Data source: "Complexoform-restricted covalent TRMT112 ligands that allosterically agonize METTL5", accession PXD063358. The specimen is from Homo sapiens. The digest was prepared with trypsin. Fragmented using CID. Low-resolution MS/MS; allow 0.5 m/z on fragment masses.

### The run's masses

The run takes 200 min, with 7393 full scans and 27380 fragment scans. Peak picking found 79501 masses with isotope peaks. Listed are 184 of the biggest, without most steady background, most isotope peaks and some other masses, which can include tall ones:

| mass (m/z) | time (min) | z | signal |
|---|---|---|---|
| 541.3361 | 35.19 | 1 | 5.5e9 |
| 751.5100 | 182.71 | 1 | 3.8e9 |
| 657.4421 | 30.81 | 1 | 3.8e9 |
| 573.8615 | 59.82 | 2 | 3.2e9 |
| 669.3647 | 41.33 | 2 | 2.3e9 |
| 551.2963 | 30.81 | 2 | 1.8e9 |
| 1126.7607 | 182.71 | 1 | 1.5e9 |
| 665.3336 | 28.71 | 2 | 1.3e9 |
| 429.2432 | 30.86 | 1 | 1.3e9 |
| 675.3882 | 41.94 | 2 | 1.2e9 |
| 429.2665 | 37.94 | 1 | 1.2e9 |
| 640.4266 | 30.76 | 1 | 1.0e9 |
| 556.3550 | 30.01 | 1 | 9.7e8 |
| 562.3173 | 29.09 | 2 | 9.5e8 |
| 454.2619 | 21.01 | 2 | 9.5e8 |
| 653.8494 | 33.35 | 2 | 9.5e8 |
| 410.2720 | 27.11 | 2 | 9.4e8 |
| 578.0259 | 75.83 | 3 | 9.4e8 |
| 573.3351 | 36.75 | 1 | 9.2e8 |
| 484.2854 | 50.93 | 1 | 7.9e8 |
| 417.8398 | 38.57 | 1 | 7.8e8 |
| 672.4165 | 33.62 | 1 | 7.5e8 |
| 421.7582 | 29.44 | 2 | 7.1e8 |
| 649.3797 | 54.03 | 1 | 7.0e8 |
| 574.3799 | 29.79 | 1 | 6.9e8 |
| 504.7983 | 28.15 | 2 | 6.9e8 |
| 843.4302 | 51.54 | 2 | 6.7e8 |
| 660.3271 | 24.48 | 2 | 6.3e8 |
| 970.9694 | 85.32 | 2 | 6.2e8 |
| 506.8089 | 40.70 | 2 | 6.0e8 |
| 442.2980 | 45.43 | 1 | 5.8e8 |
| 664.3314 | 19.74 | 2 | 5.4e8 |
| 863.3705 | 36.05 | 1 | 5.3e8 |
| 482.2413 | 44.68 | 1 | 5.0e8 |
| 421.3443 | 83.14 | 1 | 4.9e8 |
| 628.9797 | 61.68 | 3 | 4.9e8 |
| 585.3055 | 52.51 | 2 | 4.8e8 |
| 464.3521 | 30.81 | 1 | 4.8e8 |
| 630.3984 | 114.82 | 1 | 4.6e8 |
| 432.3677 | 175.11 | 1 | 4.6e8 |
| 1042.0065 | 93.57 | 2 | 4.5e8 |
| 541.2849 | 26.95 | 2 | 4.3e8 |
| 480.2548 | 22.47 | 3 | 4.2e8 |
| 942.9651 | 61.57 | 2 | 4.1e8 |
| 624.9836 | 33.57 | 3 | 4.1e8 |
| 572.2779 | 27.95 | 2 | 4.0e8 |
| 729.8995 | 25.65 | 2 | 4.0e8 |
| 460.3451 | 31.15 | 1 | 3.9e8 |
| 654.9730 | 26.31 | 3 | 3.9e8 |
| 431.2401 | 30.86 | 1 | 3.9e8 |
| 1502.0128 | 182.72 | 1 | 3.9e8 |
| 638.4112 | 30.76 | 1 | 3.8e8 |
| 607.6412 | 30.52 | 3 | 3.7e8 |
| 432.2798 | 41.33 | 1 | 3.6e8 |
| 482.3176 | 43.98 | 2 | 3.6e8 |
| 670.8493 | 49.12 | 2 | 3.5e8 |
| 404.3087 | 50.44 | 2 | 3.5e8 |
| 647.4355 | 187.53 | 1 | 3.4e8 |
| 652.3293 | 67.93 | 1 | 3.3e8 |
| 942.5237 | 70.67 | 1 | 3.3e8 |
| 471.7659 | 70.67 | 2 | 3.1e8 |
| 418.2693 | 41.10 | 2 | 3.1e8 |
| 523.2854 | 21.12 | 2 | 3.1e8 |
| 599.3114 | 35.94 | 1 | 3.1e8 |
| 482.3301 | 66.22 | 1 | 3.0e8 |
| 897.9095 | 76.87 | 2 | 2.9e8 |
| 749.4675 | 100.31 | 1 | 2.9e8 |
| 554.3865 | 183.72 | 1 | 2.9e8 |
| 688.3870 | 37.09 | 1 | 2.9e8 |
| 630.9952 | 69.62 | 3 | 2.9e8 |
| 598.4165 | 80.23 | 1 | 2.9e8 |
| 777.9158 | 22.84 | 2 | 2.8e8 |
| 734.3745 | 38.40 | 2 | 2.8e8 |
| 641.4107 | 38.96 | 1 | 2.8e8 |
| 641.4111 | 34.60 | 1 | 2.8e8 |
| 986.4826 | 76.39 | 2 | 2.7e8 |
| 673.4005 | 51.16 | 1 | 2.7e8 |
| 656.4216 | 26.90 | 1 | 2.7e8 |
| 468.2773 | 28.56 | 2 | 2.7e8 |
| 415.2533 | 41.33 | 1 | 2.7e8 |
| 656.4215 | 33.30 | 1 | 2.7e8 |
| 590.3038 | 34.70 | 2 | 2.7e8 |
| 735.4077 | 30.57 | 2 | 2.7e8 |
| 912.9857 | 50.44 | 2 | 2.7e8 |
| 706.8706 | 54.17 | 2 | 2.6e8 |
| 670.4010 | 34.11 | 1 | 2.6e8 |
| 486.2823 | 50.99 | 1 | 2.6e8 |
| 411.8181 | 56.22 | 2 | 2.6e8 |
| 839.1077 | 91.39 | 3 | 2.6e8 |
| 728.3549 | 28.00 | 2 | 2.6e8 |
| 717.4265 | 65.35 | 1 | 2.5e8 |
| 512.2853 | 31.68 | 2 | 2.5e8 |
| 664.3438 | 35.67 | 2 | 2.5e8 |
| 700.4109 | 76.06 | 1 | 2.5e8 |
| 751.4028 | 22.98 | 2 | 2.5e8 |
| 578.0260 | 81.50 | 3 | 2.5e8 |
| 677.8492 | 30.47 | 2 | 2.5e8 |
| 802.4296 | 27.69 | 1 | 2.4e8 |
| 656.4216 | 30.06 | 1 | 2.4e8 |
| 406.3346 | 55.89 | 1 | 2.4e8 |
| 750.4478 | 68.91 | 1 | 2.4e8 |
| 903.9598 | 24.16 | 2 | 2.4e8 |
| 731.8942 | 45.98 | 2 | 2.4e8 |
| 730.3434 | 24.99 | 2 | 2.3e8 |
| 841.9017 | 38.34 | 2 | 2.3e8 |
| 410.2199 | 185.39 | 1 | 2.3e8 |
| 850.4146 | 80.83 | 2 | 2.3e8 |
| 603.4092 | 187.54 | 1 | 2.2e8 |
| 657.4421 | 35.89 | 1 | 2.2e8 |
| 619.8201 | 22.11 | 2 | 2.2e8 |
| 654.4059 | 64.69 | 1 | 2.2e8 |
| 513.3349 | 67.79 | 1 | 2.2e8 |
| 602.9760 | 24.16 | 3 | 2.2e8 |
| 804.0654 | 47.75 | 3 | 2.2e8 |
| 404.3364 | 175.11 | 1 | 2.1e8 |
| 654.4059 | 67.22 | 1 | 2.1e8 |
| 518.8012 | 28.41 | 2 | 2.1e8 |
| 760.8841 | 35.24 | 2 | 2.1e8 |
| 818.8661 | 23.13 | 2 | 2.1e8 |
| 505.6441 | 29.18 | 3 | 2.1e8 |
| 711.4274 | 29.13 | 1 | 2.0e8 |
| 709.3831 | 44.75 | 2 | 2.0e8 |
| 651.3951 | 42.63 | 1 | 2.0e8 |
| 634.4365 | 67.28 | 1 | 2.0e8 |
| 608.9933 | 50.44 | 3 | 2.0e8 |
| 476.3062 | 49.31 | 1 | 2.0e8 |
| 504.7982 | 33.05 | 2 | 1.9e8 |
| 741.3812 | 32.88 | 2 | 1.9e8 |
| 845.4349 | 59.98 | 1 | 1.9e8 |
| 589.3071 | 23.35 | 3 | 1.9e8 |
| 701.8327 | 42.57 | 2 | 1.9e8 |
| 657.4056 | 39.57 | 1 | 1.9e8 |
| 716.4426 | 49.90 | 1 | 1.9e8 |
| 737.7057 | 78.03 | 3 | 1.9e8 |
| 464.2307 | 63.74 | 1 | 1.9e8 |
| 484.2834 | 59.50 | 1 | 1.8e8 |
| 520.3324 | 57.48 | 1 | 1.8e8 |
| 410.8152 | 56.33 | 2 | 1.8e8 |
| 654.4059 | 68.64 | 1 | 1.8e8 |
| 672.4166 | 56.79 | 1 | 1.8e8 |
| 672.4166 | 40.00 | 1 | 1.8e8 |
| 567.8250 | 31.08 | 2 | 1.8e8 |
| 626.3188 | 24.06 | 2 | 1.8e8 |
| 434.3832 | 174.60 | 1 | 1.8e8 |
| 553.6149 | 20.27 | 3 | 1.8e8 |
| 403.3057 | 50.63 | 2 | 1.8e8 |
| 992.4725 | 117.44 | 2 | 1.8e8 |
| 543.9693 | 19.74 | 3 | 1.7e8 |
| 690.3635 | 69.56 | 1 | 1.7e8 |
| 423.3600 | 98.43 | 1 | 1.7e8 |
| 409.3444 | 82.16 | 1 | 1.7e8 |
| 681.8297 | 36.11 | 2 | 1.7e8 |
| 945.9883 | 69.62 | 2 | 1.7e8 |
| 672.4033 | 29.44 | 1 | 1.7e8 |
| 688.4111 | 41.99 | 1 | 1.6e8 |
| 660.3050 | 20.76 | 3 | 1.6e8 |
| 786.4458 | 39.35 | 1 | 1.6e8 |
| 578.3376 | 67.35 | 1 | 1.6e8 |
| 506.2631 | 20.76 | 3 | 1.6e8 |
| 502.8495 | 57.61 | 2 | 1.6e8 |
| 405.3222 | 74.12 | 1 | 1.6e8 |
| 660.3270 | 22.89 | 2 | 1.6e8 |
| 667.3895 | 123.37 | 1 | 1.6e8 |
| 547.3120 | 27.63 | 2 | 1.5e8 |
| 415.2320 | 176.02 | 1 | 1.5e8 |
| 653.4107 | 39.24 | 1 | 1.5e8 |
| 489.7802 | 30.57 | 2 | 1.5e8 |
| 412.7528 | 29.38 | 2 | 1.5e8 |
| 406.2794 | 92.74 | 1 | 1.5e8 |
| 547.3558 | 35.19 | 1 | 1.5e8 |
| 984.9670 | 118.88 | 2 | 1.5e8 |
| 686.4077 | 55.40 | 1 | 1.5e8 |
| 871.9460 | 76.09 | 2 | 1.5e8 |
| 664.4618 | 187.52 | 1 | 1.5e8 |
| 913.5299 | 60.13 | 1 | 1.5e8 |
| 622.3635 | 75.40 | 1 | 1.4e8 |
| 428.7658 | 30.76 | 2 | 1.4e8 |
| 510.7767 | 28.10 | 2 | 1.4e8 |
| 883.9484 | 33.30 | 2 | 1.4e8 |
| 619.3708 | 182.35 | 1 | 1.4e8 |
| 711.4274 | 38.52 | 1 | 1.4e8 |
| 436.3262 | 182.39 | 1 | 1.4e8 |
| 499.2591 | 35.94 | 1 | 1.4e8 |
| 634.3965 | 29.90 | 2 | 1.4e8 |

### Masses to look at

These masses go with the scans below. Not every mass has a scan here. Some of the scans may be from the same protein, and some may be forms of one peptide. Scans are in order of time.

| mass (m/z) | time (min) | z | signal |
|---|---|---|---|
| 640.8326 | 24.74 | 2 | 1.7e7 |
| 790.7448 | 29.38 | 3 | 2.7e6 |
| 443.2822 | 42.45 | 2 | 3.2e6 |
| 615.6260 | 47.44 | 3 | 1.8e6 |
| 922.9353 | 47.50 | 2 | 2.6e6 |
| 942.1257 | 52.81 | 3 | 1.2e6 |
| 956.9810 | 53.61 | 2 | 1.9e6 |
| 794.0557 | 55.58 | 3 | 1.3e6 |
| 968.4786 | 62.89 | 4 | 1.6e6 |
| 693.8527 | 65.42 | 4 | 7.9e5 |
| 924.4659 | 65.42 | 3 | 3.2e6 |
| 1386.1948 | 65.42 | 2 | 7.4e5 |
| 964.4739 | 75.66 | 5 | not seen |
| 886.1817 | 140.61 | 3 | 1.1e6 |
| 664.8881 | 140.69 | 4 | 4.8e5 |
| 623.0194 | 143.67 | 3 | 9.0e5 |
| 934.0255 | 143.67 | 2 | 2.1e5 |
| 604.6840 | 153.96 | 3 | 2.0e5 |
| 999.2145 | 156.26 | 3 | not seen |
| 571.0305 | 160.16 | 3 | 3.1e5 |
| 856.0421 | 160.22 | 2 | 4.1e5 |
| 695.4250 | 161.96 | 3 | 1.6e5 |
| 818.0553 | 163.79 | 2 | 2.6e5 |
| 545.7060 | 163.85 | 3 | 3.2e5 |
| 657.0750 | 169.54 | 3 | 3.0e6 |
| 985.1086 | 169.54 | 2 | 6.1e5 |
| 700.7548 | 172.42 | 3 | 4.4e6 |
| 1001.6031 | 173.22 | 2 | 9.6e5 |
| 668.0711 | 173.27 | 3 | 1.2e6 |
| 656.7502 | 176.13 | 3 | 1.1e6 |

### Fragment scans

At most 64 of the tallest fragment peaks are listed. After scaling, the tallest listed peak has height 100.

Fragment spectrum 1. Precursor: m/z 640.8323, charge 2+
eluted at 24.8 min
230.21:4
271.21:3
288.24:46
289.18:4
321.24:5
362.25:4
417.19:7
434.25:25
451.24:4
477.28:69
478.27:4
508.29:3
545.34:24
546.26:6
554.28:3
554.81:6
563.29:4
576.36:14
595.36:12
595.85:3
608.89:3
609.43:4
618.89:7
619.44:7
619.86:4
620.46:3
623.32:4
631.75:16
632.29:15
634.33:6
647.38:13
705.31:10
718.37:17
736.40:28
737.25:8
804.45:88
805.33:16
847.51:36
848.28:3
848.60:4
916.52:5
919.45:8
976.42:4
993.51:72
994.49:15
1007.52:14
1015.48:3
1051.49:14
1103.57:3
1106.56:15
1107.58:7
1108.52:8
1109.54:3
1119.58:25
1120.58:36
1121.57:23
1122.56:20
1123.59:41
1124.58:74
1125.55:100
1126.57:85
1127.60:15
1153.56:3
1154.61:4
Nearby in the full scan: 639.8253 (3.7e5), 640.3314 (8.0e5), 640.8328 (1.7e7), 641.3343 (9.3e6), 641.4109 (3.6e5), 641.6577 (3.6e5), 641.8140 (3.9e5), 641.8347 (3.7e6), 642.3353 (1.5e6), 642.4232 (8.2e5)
Peak annotations: 434.25 y3; 563.29 y4; 634.33 y5; 705.31 y6; 804.45 y7; 919.45 y8; 362.25 b1; 477.28 b2; 576.36 b3; 647.38 b4; 718.37 b5; 847.51 b6; 1007.52 b7; 1106.56 b8; 417.19 y3-NH3; 545.34 y4-H2O; 619.44 a4; 631.75 p-H2O++; 478.27 b2 iso1; 805.33 y7 iso1; 1107.58 b8 iso1
Possible peptides:
1. (tmtpro)-GDVAAEC(cam)VR (confident)
Source protein: Catechol O-methyltransferase domain-containing protein 1 (COMTD1, Q86VU5)

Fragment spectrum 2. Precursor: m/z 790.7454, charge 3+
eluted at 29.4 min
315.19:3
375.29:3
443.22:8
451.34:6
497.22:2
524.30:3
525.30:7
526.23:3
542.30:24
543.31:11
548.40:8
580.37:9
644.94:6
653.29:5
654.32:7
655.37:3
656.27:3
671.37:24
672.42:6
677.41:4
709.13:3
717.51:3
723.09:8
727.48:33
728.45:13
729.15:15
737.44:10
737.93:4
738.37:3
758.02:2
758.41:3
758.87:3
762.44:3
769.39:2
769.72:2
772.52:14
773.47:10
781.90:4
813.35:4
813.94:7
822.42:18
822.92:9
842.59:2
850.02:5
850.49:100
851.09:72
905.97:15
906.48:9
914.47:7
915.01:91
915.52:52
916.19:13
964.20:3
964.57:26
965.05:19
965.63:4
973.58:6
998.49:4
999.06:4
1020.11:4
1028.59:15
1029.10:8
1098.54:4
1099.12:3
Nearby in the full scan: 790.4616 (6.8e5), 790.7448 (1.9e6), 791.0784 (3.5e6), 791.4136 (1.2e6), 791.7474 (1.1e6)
Peak annotations: 375.29 y3; 727.48 y7; 580.37 y8++; 644.94 y9++; 709.13 y10++; 737.44 y11++; 850.49 y13++; 964.57 y15++; 1028.59 y16++; 315.19 b3; 443.22 b4; 542.30 b5; 671.37 b6; 822.42 b12++; 914.47 b14++; 524.30 b5-H2O; 653.29 b6-H2O; 654.32 b6-NH3; 655.37 b6-NH3 iso1; 672.42 b6 iso1; 728.45 y7 iso1
Possible peptides:
1. DAQQVEPEGQEK(tmtpro)PSPATVR (confident)
Source protein: Protein PRRC2C (PRRC2C, Q9Y520)

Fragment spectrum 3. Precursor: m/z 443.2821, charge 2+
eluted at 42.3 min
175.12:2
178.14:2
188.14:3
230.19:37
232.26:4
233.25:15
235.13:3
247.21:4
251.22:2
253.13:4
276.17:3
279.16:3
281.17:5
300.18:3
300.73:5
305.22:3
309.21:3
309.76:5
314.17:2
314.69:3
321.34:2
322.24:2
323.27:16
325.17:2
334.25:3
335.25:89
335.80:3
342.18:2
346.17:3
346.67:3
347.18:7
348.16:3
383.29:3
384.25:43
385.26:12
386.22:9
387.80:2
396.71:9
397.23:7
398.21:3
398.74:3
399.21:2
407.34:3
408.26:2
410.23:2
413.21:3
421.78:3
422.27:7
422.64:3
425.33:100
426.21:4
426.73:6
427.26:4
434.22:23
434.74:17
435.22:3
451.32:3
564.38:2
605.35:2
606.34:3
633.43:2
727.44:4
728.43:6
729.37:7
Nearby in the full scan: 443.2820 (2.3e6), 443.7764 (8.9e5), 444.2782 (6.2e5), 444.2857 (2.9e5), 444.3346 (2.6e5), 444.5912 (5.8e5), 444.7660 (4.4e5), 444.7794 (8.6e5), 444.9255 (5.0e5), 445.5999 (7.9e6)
Peak annotations: none made
Possible peptides: not identified

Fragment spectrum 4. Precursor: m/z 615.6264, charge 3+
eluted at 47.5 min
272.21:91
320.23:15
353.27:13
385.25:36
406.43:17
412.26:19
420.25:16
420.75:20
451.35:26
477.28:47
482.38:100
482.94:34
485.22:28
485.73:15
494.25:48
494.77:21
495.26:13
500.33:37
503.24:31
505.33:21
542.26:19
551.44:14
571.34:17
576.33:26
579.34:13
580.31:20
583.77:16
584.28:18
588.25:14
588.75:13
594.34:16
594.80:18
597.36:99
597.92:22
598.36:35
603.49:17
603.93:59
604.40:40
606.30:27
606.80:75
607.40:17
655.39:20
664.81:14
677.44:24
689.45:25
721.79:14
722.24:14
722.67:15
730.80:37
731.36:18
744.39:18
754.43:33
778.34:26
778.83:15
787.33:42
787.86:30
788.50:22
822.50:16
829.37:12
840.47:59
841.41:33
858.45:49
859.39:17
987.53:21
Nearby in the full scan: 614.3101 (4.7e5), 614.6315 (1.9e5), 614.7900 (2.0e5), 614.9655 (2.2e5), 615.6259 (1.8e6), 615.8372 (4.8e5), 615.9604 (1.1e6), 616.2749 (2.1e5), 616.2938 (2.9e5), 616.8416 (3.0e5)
Peak annotations: 272.21 y2; 385.25 y3; 500.33 y4; 744.39 y6; 858.45 y7; 503.24 y8++; 406.43 b1; 505.33 b2; 677.44 b4; 840.47 b5; 987.53 b6; 494.25 b6++; 551.44 b7++; 730.80 b10++; 787.33 b11++; 822.50 b5-H2O; 485.22 b6-H2O++; 542.26 b7-H2O++; 606.80 b8-H2O++; 778.34 b11-H2O++; 477.28 a2; 841.41 b5 iso1; 859.39 y7 iso1
Possible peptides:
1. (tmtpro)-TVDGYM(ox)NEDDLPR (confident)
Source protein: Cell division cycle-associated protein 7 (CDCA7, Q9BWT1)

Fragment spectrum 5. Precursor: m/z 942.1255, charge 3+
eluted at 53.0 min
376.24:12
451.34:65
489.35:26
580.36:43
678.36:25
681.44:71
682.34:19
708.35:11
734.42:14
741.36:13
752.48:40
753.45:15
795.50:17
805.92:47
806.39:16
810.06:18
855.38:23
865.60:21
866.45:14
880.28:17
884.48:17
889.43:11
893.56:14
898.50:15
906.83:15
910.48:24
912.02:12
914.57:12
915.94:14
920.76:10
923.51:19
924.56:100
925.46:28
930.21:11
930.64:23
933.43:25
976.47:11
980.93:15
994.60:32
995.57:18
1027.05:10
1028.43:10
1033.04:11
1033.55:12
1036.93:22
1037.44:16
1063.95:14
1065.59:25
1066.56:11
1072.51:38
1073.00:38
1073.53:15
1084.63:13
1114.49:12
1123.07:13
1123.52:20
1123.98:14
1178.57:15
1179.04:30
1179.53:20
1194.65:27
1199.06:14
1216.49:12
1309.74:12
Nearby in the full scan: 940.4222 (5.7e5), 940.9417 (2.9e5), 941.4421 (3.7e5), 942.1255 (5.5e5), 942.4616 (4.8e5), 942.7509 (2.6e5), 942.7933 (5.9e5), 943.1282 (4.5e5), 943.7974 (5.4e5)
Peak annotations: 451.34 y1; 580.36 y2; 681.44 y3; 752.48 y4; 865.60 y5; 994.60 y6; 376.24 b1; 708.35 b5; 795.50 b6; 923.51 b8; 1065.59 b10; 1194.65 b11; 1309.74 b12; 1036.93 b19++; 1072.51 b20++; 1123.07 b21++; 1178.57 b22-H2O++; 915.94 y14++ or b17++; 682.34 y3 iso1; 753.45 y4 iso1; 866.45 y5 iso1; 995.57 y6 iso1; 1066.56 b10 iso1
Possible peptides:
1. (tmtpro)-ASASSSGAAAEDSSAM(ox)EELATEK(tmtpro) (confident)
Source protein: Sodium/hydrogen exchanger 7 (SLC9A7, Q96T83)

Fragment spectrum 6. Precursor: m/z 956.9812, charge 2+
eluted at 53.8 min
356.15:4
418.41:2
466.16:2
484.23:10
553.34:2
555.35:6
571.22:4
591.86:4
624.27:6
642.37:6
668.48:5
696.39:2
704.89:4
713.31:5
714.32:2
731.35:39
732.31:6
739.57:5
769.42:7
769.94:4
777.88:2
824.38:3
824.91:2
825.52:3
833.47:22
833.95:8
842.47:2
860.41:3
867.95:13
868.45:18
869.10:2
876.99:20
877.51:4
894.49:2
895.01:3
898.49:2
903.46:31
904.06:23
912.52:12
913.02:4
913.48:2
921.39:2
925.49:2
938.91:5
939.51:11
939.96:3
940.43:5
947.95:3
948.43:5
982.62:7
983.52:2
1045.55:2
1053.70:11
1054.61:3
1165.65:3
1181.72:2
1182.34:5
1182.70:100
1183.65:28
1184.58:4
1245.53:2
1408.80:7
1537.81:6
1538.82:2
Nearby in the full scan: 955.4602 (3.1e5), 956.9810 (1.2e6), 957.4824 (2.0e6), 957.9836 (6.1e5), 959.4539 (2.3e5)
Peak annotations: 731.35 y7; 860.41 y8; 1245.53 y12; 418.41 b1; 555.35 b2; 668.48 b3; 739.57 b4; 868.45 b5; 982.62 b6; 1053.70 b7; 1182.70 b8; 1408.80 b10; 1537.81 b11; 833.47 b12++; 876.99 b13++; 912.52 b14++; 713.31 y7-H2O; 842.47 y8-H2O; 1165.65 b8-NH3; 867.95 b13-H2O++; 903.46 b14-H2O++; 732.31 y7 iso1; 983.52 b6 iso1; 1054.61 b7 iso1; 1183.65 b8 iso1; 1538.82 b11 iso1
Possible peptides:
1. (tmtpro)-LHLAENAEPEEQSAA (confident)
Source protein: Coiled-coil domain-containing protein 28B (CCDC28B, Q9BUN5)

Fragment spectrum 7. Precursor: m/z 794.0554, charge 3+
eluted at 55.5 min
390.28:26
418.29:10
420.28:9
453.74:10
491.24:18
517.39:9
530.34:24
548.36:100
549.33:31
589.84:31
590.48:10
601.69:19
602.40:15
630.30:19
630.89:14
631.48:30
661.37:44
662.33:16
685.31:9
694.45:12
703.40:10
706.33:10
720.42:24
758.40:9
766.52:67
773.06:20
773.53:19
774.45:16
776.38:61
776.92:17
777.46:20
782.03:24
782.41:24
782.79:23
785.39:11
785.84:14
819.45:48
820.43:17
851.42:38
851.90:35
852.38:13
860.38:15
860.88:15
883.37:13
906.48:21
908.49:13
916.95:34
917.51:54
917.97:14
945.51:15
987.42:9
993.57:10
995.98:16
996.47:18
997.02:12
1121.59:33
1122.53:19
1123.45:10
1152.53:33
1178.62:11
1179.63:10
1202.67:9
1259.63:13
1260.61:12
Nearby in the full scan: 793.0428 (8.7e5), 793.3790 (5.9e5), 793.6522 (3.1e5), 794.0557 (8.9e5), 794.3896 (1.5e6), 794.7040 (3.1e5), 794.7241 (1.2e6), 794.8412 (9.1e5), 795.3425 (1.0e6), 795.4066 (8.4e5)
Peak annotations: 390.28 y3; 491.24 y4; 548.36 y5; 661.37 y6; 774.45 y7; 1202.67 y11; 1259.63 y12; 630.30 y12++; 694.45 y13++; 420.28 b1; 720.42 b5; 819.45 b6; 906.48 b7; 993.57 b8; 1121.59 b9; 1178.62 b10; 589.84 b10++; 860.38 b15++; 916.95 b16++; 945.51 b17++; 995.98 b18++; 530.34 y5-H2O; 851.42 b15-H2O++; 549.33 y5 iso1; 662.33 y6 iso1; 820.43 b6 iso1; 1122.53 b9 iso1; 1179.63 b10 iso1; 1260.61 y12 iso1
Possible peptides:
1. (tmtpro)-DGGGEVSSQGPEDSLLGTQSR (confident)
Source protein: GEM-interacting protein (GMIP, Q9P107)

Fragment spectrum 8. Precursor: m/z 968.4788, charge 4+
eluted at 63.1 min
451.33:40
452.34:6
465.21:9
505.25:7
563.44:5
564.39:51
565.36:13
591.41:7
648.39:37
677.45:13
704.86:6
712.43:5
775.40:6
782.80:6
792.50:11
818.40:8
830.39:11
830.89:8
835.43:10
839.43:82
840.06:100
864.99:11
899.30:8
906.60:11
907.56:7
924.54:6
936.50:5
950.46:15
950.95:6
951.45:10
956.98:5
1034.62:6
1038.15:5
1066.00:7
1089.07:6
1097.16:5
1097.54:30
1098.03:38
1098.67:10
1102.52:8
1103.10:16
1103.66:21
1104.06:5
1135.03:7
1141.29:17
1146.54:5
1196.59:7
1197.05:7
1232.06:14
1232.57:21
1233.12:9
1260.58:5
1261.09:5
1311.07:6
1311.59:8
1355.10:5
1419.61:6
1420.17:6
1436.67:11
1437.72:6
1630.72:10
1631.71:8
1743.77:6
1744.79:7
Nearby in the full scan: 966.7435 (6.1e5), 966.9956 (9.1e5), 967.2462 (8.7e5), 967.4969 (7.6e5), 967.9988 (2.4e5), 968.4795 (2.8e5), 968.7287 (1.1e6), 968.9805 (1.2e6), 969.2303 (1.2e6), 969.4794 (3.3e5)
Peak annotations: 451.33 y1; 564.39 y2; 677.45 y3; 792.50 y4; 906.60 y5; 1034.62 y6; 704.86 y10++; 1098.03 y18++; 782.80 b13++; 839.43 b14++; 1102.52 b19++; 1196.59 b21++; 1232.57 b22++; 1260.58 b23++; 1311.59 b24++; 1355.10 b25++; 1419.61 b26++; 775.40 y4-NH3; 830.39 b14-H2O++; 452.34 y1 iso1; 565.36 y2 iso1
Possible peptides:
1. AAGSPSSSDQDEK(tmtpro)LPGQDESTAGTSEQNDILK(tmtpro) (confident)
Source protein: Protein PRRC2C (PRRC2C, Q9Y520)

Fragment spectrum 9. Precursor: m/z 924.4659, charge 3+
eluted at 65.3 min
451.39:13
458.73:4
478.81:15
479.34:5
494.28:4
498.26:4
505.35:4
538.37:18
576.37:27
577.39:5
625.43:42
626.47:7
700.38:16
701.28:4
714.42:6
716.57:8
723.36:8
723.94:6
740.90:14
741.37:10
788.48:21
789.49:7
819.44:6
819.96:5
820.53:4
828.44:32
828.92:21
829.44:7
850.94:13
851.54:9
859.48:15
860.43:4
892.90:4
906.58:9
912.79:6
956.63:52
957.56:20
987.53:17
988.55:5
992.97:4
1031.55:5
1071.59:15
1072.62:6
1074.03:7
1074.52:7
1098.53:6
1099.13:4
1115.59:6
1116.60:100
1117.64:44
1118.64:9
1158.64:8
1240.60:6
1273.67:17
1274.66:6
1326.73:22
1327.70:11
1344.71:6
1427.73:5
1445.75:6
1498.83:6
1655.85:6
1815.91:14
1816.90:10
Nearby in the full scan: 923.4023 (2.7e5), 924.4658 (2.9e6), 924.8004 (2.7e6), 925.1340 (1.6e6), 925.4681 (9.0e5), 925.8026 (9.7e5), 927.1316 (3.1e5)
Peak annotations: 451.39 y1; 538.37 y2; 625.43 y3; 956.63 y6; 478.81 y6++; 1071.59 y7; 1158.64 y8; 1273.67 y9; 1344.71 y10; 1445.75 y11; 723.36 y11++; 1655.85 y13; 828.44 y13++; 892.90 y14++; 505.35 b2; 576.37 b3; 987.53 b8; 1116.60 b9; 1326.73 b11; 1427.73 b12; 1498.83 b13; 850.94 b15++; 1815.91 b16; 1074.03 b19++; 819.44 y13-H2O++; 740.90 b13-H2O++; 788.48 y4 or b5; 859.48 b6 or y5; 577.39 b3 iso1; 626.47 y3 iso1; 957.56 y6 iso1; 988.55 b8 iso1; 1072.62 y7 iso1; 1274.66 y9 iso1; 1816.90 b16 iso1
Possible peptides:
1. (tmtpro)-EAAPDAGAEPITADSDPAYSSK(tmtpro) (confident)
Source protein: Cell cycle and apoptosis regulator protein 2 (CCAR2, Q8N163)

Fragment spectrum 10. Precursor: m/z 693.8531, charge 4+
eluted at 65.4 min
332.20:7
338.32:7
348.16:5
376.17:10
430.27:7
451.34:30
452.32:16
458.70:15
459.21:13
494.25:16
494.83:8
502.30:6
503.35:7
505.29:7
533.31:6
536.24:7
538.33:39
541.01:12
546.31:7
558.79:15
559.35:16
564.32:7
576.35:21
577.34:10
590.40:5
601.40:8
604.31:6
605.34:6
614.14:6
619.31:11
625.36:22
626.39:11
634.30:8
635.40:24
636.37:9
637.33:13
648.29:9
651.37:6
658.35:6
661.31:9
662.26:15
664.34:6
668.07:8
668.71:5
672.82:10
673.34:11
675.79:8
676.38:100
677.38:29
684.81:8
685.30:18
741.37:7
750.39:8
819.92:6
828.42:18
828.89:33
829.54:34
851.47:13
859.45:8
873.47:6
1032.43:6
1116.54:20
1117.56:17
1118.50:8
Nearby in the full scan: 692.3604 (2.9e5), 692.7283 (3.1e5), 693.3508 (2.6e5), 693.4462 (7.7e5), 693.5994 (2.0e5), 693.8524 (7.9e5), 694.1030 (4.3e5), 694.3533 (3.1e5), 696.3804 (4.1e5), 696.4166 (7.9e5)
Peak annotations: 451.34 y1; 538.33 y2; 625.36 y3; 536.24 y7++; 637.33 y9++; 672.82 y10++; 828.89 y13++; 505.29 b2; 576.35 b3; 673.34 b4; 1116.54 b9; 750.39 b13++; 577.34 b3 iso1; 626.39 y3 iso1
Possible peptides:
1. (tmtpro)-EAAPDAGAEPITADSDPAYSSK(tmtpro) isolated at M+1 (confident)
Source protein: Cell cycle and apoptosis regulator protein 2 (CCAR2, Q8N163)

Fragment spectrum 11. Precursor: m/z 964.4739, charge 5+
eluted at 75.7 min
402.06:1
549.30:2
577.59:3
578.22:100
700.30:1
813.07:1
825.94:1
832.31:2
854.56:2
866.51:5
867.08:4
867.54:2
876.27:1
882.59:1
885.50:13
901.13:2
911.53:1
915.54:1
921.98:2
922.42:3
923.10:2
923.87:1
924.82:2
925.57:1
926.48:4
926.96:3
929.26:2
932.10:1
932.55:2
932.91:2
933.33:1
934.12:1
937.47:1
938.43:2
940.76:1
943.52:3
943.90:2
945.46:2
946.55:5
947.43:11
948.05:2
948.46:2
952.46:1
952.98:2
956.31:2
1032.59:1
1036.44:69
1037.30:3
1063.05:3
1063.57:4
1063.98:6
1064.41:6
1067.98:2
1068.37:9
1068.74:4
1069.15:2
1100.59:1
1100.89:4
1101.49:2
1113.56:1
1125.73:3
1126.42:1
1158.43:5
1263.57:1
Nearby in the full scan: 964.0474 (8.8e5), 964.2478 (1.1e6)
Peak annotations: none made
Possible peptides: no confident match

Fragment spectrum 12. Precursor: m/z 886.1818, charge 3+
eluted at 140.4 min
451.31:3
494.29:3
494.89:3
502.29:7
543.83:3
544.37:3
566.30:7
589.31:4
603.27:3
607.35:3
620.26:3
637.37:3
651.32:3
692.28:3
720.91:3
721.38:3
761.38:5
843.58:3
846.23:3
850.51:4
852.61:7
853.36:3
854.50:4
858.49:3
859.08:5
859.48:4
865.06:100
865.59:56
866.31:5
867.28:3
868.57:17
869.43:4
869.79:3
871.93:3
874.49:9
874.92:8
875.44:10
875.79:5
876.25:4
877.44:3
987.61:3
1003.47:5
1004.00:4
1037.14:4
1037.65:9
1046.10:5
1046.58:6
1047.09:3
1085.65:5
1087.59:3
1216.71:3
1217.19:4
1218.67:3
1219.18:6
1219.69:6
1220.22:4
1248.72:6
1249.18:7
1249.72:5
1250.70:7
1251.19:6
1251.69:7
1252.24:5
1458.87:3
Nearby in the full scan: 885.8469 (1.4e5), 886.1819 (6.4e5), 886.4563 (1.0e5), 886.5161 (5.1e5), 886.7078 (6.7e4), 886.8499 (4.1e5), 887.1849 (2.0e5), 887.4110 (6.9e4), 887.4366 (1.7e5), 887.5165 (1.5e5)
Peak annotations: 566.30 y4; 1085.65 y6; 607.35 b4; 761.38 b6; 874.49 b7; 987.61 b8; 1458.87 b13; 1046.10 b16++; 502.29 b3-H2O
Possible peptides:
1. (tmtpro)-GASSPGILVLTTGLSK(tmtpro)PFM(ox)R (fairly confident)
Source protein: Isoform 1 of Rho guanine nucleotide exchange factor 7 (ARHGEF7, Q14155-1) (or a close relative)

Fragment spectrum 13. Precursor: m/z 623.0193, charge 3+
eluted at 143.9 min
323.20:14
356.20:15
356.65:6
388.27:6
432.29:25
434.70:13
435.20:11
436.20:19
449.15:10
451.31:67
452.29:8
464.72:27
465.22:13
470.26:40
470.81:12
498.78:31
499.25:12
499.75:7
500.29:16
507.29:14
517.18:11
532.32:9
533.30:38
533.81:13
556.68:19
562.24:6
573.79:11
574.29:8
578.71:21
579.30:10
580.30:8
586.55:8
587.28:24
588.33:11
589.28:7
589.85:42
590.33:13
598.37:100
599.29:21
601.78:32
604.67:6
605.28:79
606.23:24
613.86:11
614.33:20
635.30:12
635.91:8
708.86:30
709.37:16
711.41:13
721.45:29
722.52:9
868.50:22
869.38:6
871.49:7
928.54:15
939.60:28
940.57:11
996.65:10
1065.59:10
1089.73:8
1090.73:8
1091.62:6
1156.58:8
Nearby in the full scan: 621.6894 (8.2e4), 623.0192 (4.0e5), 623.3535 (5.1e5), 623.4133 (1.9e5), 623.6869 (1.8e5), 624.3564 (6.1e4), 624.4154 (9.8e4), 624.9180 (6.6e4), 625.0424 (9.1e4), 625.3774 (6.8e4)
Peak annotations: 451.31 y1; 598.37 y2; 711.41 y3; 356.20 y3++; 871.49 y4; 436.20 y4++; 928.54 y5; 464.72 y5++; 500.29 y6++; 573.79 y7++; 721.45 b4; 868.50 b5; 434.70 b5++; 939.60 b6; 470.26 b6++; 996.65 b7; 498.78 b7++; 1156.58 b8; 578.71 b8++; 635.30 b9++; 708.86 b10++; 452.29 y1 iso1; 599.29 y2 iso1; 722.52 b4 iso1; 869.38 b5 iso1; 940.57 b6 iso1
Possible peptides:
1. (tmtpro)-GFLVFAGC(cam)LM(ox)K(tmtpro) (confident)
Source protein: D-beta-hydroxybutyrate dehydrogenase, mitochondrial (BDH1, Q02338)

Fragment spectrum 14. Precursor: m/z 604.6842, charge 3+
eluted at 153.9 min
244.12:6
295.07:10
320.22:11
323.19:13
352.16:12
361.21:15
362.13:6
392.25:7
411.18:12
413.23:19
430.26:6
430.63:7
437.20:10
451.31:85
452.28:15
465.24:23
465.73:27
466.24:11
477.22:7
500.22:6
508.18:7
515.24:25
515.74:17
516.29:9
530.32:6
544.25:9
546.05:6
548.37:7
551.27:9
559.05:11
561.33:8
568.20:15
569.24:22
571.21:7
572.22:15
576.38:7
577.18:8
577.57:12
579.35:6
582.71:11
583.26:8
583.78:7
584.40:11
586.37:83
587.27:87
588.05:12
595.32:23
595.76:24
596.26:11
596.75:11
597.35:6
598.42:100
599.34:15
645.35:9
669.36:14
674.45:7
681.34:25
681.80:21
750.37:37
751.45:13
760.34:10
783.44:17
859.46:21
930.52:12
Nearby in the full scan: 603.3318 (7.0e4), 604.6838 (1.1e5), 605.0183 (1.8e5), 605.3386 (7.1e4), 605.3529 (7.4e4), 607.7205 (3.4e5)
Peak annotations: 451.31 y1; 598.42 y2; 669.36 y3; 783.44 y4; 392.25 y4++; 477.22 y6++; 576.38 y8++; 674.45 y10++; 295.07 b2; 352.16 b3; 465.24 b4; 760.34 b7; 859.46 b8; 430.26 b8++; 930.52 b9; 465.73 b9++; 515.24 b10++; 572.22 b11++; 681.34 b13++; 544.25 b5-H2O; 437.20 a4; 452.28 y1 iso1; 599.34 y2 iso1
Possible peptides:
1. M(ox)FGIPVVVAVNAFK(tmtpro) (confident)
Source protein: C-1-tetrahydrofolate synthase, cytoplasmic (MTHFD1, P11586)

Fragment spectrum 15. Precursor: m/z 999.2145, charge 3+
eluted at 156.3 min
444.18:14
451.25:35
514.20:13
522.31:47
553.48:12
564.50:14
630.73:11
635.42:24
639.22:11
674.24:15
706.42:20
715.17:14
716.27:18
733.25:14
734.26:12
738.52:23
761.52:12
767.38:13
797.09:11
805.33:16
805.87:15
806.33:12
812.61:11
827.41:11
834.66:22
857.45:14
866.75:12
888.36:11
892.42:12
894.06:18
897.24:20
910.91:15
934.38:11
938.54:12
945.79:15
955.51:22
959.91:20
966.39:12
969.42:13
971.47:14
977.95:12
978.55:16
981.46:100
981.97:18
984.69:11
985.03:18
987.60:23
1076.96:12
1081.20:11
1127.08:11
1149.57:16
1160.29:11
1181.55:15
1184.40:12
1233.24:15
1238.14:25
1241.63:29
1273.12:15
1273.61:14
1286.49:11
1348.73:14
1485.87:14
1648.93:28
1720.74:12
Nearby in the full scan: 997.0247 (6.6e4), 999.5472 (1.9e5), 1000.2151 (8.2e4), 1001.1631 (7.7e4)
Peak annotations: 451.25 y1; 522.31 y2; 635.42 y3; 706.42 y4; 812.61 y12++; 1241.63 y21++; 514.20 b5; 1485.87 b15; 1648.93 b16; 981.46 b19++; 1181.55 b23++; 1238.14 b24++; 1273.12 b25++
Possible peptides:
1. VSVVEPGNFIAATSLYSPESIQAIAK(tmtpro) (fairly confident)
Source protein: D-beta-hydroxybutyrate dehydrogenase, mitochondrial (BDH1, Q02338)

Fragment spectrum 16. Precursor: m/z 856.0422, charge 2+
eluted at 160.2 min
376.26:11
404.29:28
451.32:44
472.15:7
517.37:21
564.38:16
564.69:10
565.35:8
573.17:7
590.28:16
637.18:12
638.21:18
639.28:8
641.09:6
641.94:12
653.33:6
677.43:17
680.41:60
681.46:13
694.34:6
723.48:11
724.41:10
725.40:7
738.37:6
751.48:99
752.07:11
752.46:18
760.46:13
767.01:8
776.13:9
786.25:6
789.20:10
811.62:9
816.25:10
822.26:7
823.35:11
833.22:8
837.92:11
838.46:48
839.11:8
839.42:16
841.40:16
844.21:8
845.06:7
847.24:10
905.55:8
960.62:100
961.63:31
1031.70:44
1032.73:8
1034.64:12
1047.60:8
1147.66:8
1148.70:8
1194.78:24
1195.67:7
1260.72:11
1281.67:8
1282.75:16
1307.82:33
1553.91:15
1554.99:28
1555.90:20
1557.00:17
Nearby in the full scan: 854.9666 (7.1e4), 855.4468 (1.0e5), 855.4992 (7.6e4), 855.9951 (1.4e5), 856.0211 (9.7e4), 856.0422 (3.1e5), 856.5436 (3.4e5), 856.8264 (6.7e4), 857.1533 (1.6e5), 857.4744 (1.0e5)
Peak annotations: 451.32 y1; 564.38 y2; 677.43 y3; 960.62 y5; 1031.70 y6; 1194.78 y7; 1307.82 y8; 404.29 b1; 517.37 b2; 680.41 b3; 751.48 b4; 1034.64 b6; 1147.66 b7; 1260.72 b8; 376.26 a1; 723.48 a4; 847.24 p-H2O++; 681.46 b3 iso1; 961.63 y5 iso1; 1032.73 y6 iso1; 1195.67 y7 iso1
Possible peptides:
1. (tmtpro)-VLYAPWLLK(tmtpro) (confident)
Source protein: Major facilitator superfamily domain-containing protein 3 (MFSD3, Q96ES6)

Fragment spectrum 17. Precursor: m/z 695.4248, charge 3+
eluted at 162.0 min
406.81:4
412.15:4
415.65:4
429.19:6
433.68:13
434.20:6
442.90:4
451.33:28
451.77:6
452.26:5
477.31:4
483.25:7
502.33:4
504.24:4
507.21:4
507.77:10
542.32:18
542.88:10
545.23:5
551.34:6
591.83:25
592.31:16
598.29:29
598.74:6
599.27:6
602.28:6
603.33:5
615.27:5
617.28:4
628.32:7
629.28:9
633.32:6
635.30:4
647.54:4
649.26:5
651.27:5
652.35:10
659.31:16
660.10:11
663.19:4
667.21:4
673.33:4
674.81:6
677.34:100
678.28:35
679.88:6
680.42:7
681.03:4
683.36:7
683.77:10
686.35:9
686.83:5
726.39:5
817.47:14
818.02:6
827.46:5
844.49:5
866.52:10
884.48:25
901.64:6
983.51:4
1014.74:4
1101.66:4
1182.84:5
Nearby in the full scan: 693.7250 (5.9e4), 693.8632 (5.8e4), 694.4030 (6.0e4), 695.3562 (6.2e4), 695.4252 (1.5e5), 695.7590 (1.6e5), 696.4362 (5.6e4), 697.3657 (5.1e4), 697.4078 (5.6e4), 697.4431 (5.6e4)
Peak annotations: 451.33 y1; 598.29 y2; 726.39 y3; 827.46 y4; 884.48 y5; 983.51 y6; 592.31 y8++; 901.64 b6; 1014.74 b7; 507.77 b7++; 1101.66 b8; 629.28 b10++; 817.47 b13++; 866.52 y5-H2O; 542.32 b8-H2O++
Possible peptides:
1. (tmtpro)-LIVSLALSVGTQM(ox)K(tmtpro) (confident)
Source protein: WASH complex subunit 4 (WASHC4, Q2M389)

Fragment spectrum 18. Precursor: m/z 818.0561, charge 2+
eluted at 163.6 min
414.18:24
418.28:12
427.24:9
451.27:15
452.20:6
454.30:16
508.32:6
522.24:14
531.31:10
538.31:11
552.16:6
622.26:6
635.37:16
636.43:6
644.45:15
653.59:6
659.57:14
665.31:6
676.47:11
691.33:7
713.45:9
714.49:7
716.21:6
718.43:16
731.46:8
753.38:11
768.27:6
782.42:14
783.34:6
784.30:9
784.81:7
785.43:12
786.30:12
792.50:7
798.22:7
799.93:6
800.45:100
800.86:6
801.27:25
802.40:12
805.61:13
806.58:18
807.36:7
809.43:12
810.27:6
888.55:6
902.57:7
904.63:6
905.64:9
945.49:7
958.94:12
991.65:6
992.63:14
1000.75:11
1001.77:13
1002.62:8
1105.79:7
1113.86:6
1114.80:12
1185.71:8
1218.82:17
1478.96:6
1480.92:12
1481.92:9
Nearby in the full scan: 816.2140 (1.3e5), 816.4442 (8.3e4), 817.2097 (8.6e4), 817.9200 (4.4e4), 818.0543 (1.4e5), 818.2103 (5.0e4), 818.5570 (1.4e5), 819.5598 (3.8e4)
Peak annotations: 451.27 y1; 522.24 y2; 635.37 y3; 805.61 y5; 904.63 y6; 991.65 y7; 418.28 b1; 531.31 b2; 644.45 b3; 1000.75 b7; 1113.86 b8; 713.45 b4-H2O; 636.43 y3 iso1
Possible peptides:
1. (tmtpro)-LLLSVGILAK(tmtpro) (confident)
Source protein: CMP-sialic acid transporter (SLC35A1, P78382)

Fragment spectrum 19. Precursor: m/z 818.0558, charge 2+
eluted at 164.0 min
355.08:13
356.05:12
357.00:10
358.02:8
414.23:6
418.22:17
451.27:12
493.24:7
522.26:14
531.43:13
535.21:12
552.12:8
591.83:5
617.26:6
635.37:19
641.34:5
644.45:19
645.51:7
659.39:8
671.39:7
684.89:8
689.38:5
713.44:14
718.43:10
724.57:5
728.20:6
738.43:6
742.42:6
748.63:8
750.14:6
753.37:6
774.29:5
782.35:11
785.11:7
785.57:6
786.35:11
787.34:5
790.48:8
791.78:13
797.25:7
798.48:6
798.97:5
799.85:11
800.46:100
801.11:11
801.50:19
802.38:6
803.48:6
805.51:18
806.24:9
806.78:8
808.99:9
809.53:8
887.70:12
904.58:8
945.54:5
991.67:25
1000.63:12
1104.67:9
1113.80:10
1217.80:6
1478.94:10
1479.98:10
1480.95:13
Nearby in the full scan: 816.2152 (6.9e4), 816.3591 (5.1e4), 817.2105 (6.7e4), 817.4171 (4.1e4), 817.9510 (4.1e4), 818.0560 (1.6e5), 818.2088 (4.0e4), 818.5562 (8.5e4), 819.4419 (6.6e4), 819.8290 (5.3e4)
The same precursor as scan 18 and at about the same time. The peaks in common include scan 18's b7, b8, y1, y2, y3, y5, y6 and y7.
Peak annotations: 451.27 y1; 522.26 y2; 635.37 y3; 748.63 y4; 805.51 y5; 904.58 y6; 991.67 y7; 1104.67 y8; 1217.80 y9; 418.22 b1; 531.43 b2; 644.45 b3; 1000.63 b7; 1113.80 b8; 713.44 b4-H2O; 808.99 p-H2O++; 645.51 b3 iso1
Possible peptides:
1. (tmtpro)-LLLSVGILAK(tmtpro) (confident)
Source protein: CMP-sialic acid transporter (SLC35A1, P78382)

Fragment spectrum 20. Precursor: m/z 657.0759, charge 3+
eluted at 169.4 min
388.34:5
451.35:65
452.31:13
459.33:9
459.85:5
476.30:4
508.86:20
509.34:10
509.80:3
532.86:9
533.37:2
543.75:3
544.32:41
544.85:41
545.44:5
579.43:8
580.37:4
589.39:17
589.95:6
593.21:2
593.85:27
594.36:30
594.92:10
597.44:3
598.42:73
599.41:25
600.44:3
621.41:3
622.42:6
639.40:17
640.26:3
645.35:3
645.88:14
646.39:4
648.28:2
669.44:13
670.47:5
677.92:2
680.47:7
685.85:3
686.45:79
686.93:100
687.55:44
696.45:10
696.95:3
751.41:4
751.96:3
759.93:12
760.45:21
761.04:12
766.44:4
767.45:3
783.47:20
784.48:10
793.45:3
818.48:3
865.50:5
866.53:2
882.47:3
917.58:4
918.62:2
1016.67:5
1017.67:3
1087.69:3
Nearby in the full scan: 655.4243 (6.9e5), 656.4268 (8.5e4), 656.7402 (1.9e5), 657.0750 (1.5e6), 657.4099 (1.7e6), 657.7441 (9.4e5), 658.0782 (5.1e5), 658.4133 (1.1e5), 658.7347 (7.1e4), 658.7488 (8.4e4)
Against scan 14, this peptide measures about 157.18 Da heavier. Shared peaks include that scan's y1, y2, y3 and y4. Moved by the same mass, divided by the ion's charge: scan 14's b3 to 509.34 (b2 here), b4 to 622.42 (b3 here), b7 to 917.58 (b6 here), b8 to 1016.67 (b7 here), b8++ to 508.86 (b7++ here).
Peak annotations: 451.35 y1; 598.42 y2; 669.44 y3; 783.47 y4; 882.47 y5; 509.34 b2; 622.42 b3; 818.48 b5; 917.58 b6; 459.33 b6++; 1016.67 b7; 508.86 b7++; 1087.69 b8; 544.32 b8++; 593.85 b9++; 686.45 b11++; 760.45 b12++; 766.44 y4-NH3; 865.50 y5-NH3; 599.41 y2 iso1; 670.47 y3 iso1; 767.45 y4-NH3 iso1; 784.48 y4 iso1; 866.53 y5-NH3 iso1; 918.62 b6 iso1; 1017.67 b7 iso1
Possible peptides:
1. (tmtpro)-FGIPVVVAVNAFK(tmtpro) (confident)
Source protein: C-1-tetrahydrofolate synthase, cytoplasmic (MTHFD1, P11586)

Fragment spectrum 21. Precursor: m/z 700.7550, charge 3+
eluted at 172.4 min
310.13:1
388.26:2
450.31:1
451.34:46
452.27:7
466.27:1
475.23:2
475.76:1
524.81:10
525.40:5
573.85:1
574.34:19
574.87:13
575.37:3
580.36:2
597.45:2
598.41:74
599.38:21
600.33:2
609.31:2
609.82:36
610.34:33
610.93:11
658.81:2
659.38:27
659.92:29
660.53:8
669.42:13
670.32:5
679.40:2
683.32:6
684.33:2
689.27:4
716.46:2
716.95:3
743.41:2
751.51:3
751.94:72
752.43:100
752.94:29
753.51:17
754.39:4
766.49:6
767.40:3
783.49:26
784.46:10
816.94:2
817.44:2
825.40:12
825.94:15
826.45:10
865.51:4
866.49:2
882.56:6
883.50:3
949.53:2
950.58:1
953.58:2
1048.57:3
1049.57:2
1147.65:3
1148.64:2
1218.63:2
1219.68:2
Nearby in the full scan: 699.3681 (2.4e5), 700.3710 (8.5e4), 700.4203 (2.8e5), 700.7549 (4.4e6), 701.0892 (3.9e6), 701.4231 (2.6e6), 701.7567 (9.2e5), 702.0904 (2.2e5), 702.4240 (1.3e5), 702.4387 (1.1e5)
Compared with scan 20, the neutral mass is about 131.04 Da heavier. The peaks in common include that scan's y1, y2, y3, y4 and y5. Shifted by that mass, divided by the ion's charge: scan 20's b5 to 949.53 (b6 here), b6 to 1048.57 (b7 here), b6++ to 524.81 (b7++ here), b7 to 1147.65 (b8 here), b7++ to 574.34 (b8++ here).
Peak annotations: 451.34 y1; 598.41 y2; 669.42 y3; 783.49 y4; 882.56 y5; 953.58 y6; 949.53 b6; 1048.57 b7; 524.81 b7++; 1147.65 b8; 574.34 b8++; 609.82 b9++; 659.38 b10++; 716.46 b11++; 752.43 b12++; 825.94 b13++; 766.49 y4-NH3; 865.51 y5-NH3; 452.27 y1 iso1; 599.38 y2 iso1; 670.32 y3 iso1; 767.40 y4-NH3 iso1; 784.46 y4 iso1; 866.49 y5-NH3 iso1; 883.50 y5 iso1; 950.58 b6 iso1; 1049.57 b7 iso1; 1148.64 b8 iso1
Possible peptides:
1. (tmtpro)-MFGIPVVVAVNAFK(tmtpro) (confident)
Source protein: C-1-tetrahydrofolate synthase, cytoplasmic (MTHFD1, P11586)

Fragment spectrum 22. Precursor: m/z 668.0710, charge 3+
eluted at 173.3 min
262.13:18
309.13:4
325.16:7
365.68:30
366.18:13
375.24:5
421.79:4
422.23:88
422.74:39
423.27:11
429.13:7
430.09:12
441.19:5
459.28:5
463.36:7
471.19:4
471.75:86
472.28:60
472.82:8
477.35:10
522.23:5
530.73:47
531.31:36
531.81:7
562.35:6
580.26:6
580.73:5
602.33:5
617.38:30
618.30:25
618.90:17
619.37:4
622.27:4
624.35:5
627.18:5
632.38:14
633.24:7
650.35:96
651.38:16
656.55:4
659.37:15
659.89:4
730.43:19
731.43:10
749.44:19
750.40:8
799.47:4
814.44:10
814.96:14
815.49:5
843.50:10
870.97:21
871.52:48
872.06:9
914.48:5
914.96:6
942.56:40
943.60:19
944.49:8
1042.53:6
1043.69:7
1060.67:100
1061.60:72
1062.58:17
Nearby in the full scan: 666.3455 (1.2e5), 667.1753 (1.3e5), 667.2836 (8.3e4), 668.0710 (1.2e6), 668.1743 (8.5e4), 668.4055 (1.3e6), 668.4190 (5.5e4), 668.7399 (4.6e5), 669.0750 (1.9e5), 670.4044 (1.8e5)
Peak annotations: 262.13 y2; 375.24 y3; 602.33 y5; 749.44 y6; 1060.67 y9; 530.73 y9++; 580.26 y10++; 617.38 b3; 730.43 b4; 365.68 b4++; 843.50 b5; 942.56 b6; 471.75 b6++; 814.96 b12++; 871.52 b13++; 750.40 y6 iso1; 943.60 b6 iso1; 1061.60 y9 iso1
Possible peptides:
1. (tmtpro)-SPQILVPTLFNLLSR (confident)
Source protein: HEAT repeat-containing protein 1 (HEATR1, Q9H583)

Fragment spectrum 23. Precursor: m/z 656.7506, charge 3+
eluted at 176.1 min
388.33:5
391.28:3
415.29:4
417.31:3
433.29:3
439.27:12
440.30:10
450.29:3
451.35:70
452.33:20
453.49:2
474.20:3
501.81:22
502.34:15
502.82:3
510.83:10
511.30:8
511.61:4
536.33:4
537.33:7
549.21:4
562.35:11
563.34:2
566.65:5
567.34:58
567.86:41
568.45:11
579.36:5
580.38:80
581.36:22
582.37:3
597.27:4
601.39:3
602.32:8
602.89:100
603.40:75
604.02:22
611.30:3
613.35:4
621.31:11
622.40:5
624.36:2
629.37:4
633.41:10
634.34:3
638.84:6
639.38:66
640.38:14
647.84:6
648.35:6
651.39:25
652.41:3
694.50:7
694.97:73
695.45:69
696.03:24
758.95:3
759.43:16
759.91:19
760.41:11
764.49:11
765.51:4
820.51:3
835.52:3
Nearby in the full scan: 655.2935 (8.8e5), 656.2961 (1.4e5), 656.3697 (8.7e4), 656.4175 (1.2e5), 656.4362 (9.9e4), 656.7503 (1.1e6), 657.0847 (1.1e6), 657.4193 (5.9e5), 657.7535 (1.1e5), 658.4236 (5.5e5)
Peak annotations: 451.35 y1; 580.38 y2; 651.39 y3; 764.49 y4; 835.52 y5; 820.51 b5; 510.83 b7++; 567.34 b8++; 602.89 b9++; 694.97 b11++; 433.29 y1-H2O; 562.35 y2-H2O; 633.41 y3-H2O; 501.81 b7-H2O++; 759.43 b12++ or y12++; 581.36 y2 iso1; 652.41 y3 iso1; 765.51 y4 iso1
Possible peptides:
1. (tmtpro)-FAALITVLALAEK(tmtpro) (confident)
Source protein: HEAT repeat-containing protein 1 (HEATR1, Q9H583)

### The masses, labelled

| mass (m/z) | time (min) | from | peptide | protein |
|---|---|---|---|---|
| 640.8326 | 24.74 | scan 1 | (tmtpro)-GDVAAEC(cam)VR | COMTD1 |
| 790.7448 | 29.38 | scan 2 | DAQQVEPEGQEK(tmtpro)PSPATVR | PRRC2C |
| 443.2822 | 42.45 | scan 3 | unassigned | - |
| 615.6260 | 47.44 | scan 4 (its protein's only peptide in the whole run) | (tmtpro)-TVDGYM(ox)NEDDLPR | CDCA7 (rests on one peptide) |
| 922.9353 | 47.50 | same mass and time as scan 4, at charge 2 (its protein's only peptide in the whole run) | (tmtpro)-TVDGYM(ox)NEDDLPR | CDCA7 (rests on one peptide) |
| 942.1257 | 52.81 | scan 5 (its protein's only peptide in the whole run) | (tmtpro)-ASASSSGAAAEDSSAM(ox)EELATEK(tmtpro) | SLC9A7 (rests on one peptide) |
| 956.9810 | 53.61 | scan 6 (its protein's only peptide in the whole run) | (tmtpro)-LHLAENAEPEEQSAA | CCDC28B (rests on one peptide) |
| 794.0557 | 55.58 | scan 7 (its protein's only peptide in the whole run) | (tmtpro)-DGGGEVSSQGPEDSLLGTQSR | GMIP (rests on one peptide) |
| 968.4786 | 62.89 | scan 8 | AAGSPSSSDQDEK(tmtpro)LPGQDESTAGTSEQNDILK(tmtpro) | PRRC2C |
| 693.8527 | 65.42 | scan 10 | (tmtpro)-EAAPDAGAEPITADSDPAYSSK(tmtpro) isolated at M+1 | CCAR2 |
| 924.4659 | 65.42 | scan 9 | (tmtpro)-EAAPDAGAEPITADSDPAYSSK(tmtpro) | CCAR2 |
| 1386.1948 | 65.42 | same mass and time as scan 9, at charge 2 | (tmtpro)-EAAPDAGAEPITADSDPAYSSK(tmtpro) | CCAR2 |
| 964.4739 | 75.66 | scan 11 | unassigned | - |
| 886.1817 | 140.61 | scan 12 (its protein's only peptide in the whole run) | (tmtpro)-GASSPGILVLTTGLSK(tmtpro)PFM(ox)R | ARHGEF7 (or a close relative) (rests on one peptide) |
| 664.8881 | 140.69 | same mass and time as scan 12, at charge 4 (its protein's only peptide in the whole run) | (tmtpro)-GASSPGILVLTTGLSK(tmtpro)PFM(ox)R | ARHGEF7 (or a close relative) (rests on one peptide) |
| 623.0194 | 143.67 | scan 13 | (tmtpro)-GFLVFAGC(cam)LM(ox)K(tmtpro) | BDH1 |
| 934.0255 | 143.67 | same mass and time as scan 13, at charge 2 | (tmtpro)-GFLVFAGC(cam)LM(ox)K(tmtpro) | BDH1 |
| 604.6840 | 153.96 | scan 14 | M(ox)FGIPVVVAVNAFK(tmtpro) | MTHFD1 |
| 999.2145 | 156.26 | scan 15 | VSVVEPGNFIAATSLYSPESIQAIAK(tmtpro) | BDH1 |
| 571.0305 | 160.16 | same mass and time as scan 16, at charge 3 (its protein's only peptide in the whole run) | (tmtpro)-VLYAPWLLK(tmtpro) | MFSD3 (rests on one peptide) |
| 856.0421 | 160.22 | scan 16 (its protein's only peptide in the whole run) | (tmtpro)-VLYAPWLLK(tmtpro) | MFSD3 (rests on one peptide) |
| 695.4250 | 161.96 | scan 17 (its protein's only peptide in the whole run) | (tmtpro)-LIVSLALSVGTQM(ox)K(tmtpro) | WASHC4 (rests on one peptide) |
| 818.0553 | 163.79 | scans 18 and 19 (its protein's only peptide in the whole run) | (tmtpro)-LLLSVGILAK(tmtpro) | SLC35A1 (rests on one peptide) |
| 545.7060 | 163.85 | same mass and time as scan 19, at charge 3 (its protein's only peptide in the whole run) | (tmtpro)-LLLSVGILAK(tmtpro) | SLC35A1 (rests on one peptide) |
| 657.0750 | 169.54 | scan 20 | (tmtpro)-FGIPVVVAVNAFK(tmtpro) | MTHFD1 |
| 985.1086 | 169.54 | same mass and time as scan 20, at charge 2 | (tmtpro)-FGIPVVVAVNAFK(tmtpro) | MTHFD1 |
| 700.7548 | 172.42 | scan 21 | (tmtpro)-MFGIPVVVAVNAFK(tmtpro) | MTHFD1 |
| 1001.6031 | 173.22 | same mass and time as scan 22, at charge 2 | (tmtpro)-SPQILVPTLFNLLSR | HEATR1 |
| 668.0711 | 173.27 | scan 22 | (tmtpro)-SPQILVPTLFNLLSR | HEATR1 |
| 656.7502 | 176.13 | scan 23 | (tmtpro)-FAALITVLALAEK(tmtpro) | HEATR1 |

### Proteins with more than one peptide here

- Scans 2 and 8: 2 peptides of Protein PRRC2C (PRRC2C, Q9Y520). These scans cover residues 184-215 and 2130-2148 of its 2896 residues.
- Scans 13 and 15: 2 peptides of D-beta-hydroxybutyrate dehydrogenase, mitochondrial (BDH1, Q02338). These scans cover residues 79-89 and 233-258 of its 343 residues.
- Scans 14, 20 and 21: 2 peptides of C-1-tetrahydrofolate synthase, cytoplasmic (MTHFD1, P11586). These scans cover residues 747-760 of its 935 residues.
- Scans 22 and 23: 2 peptides of HEAT repeat-containing protein 1 (HEATR1, Q9H583). These scans cover residues 1222-1236 and 2082-2094 of its 2144 residues.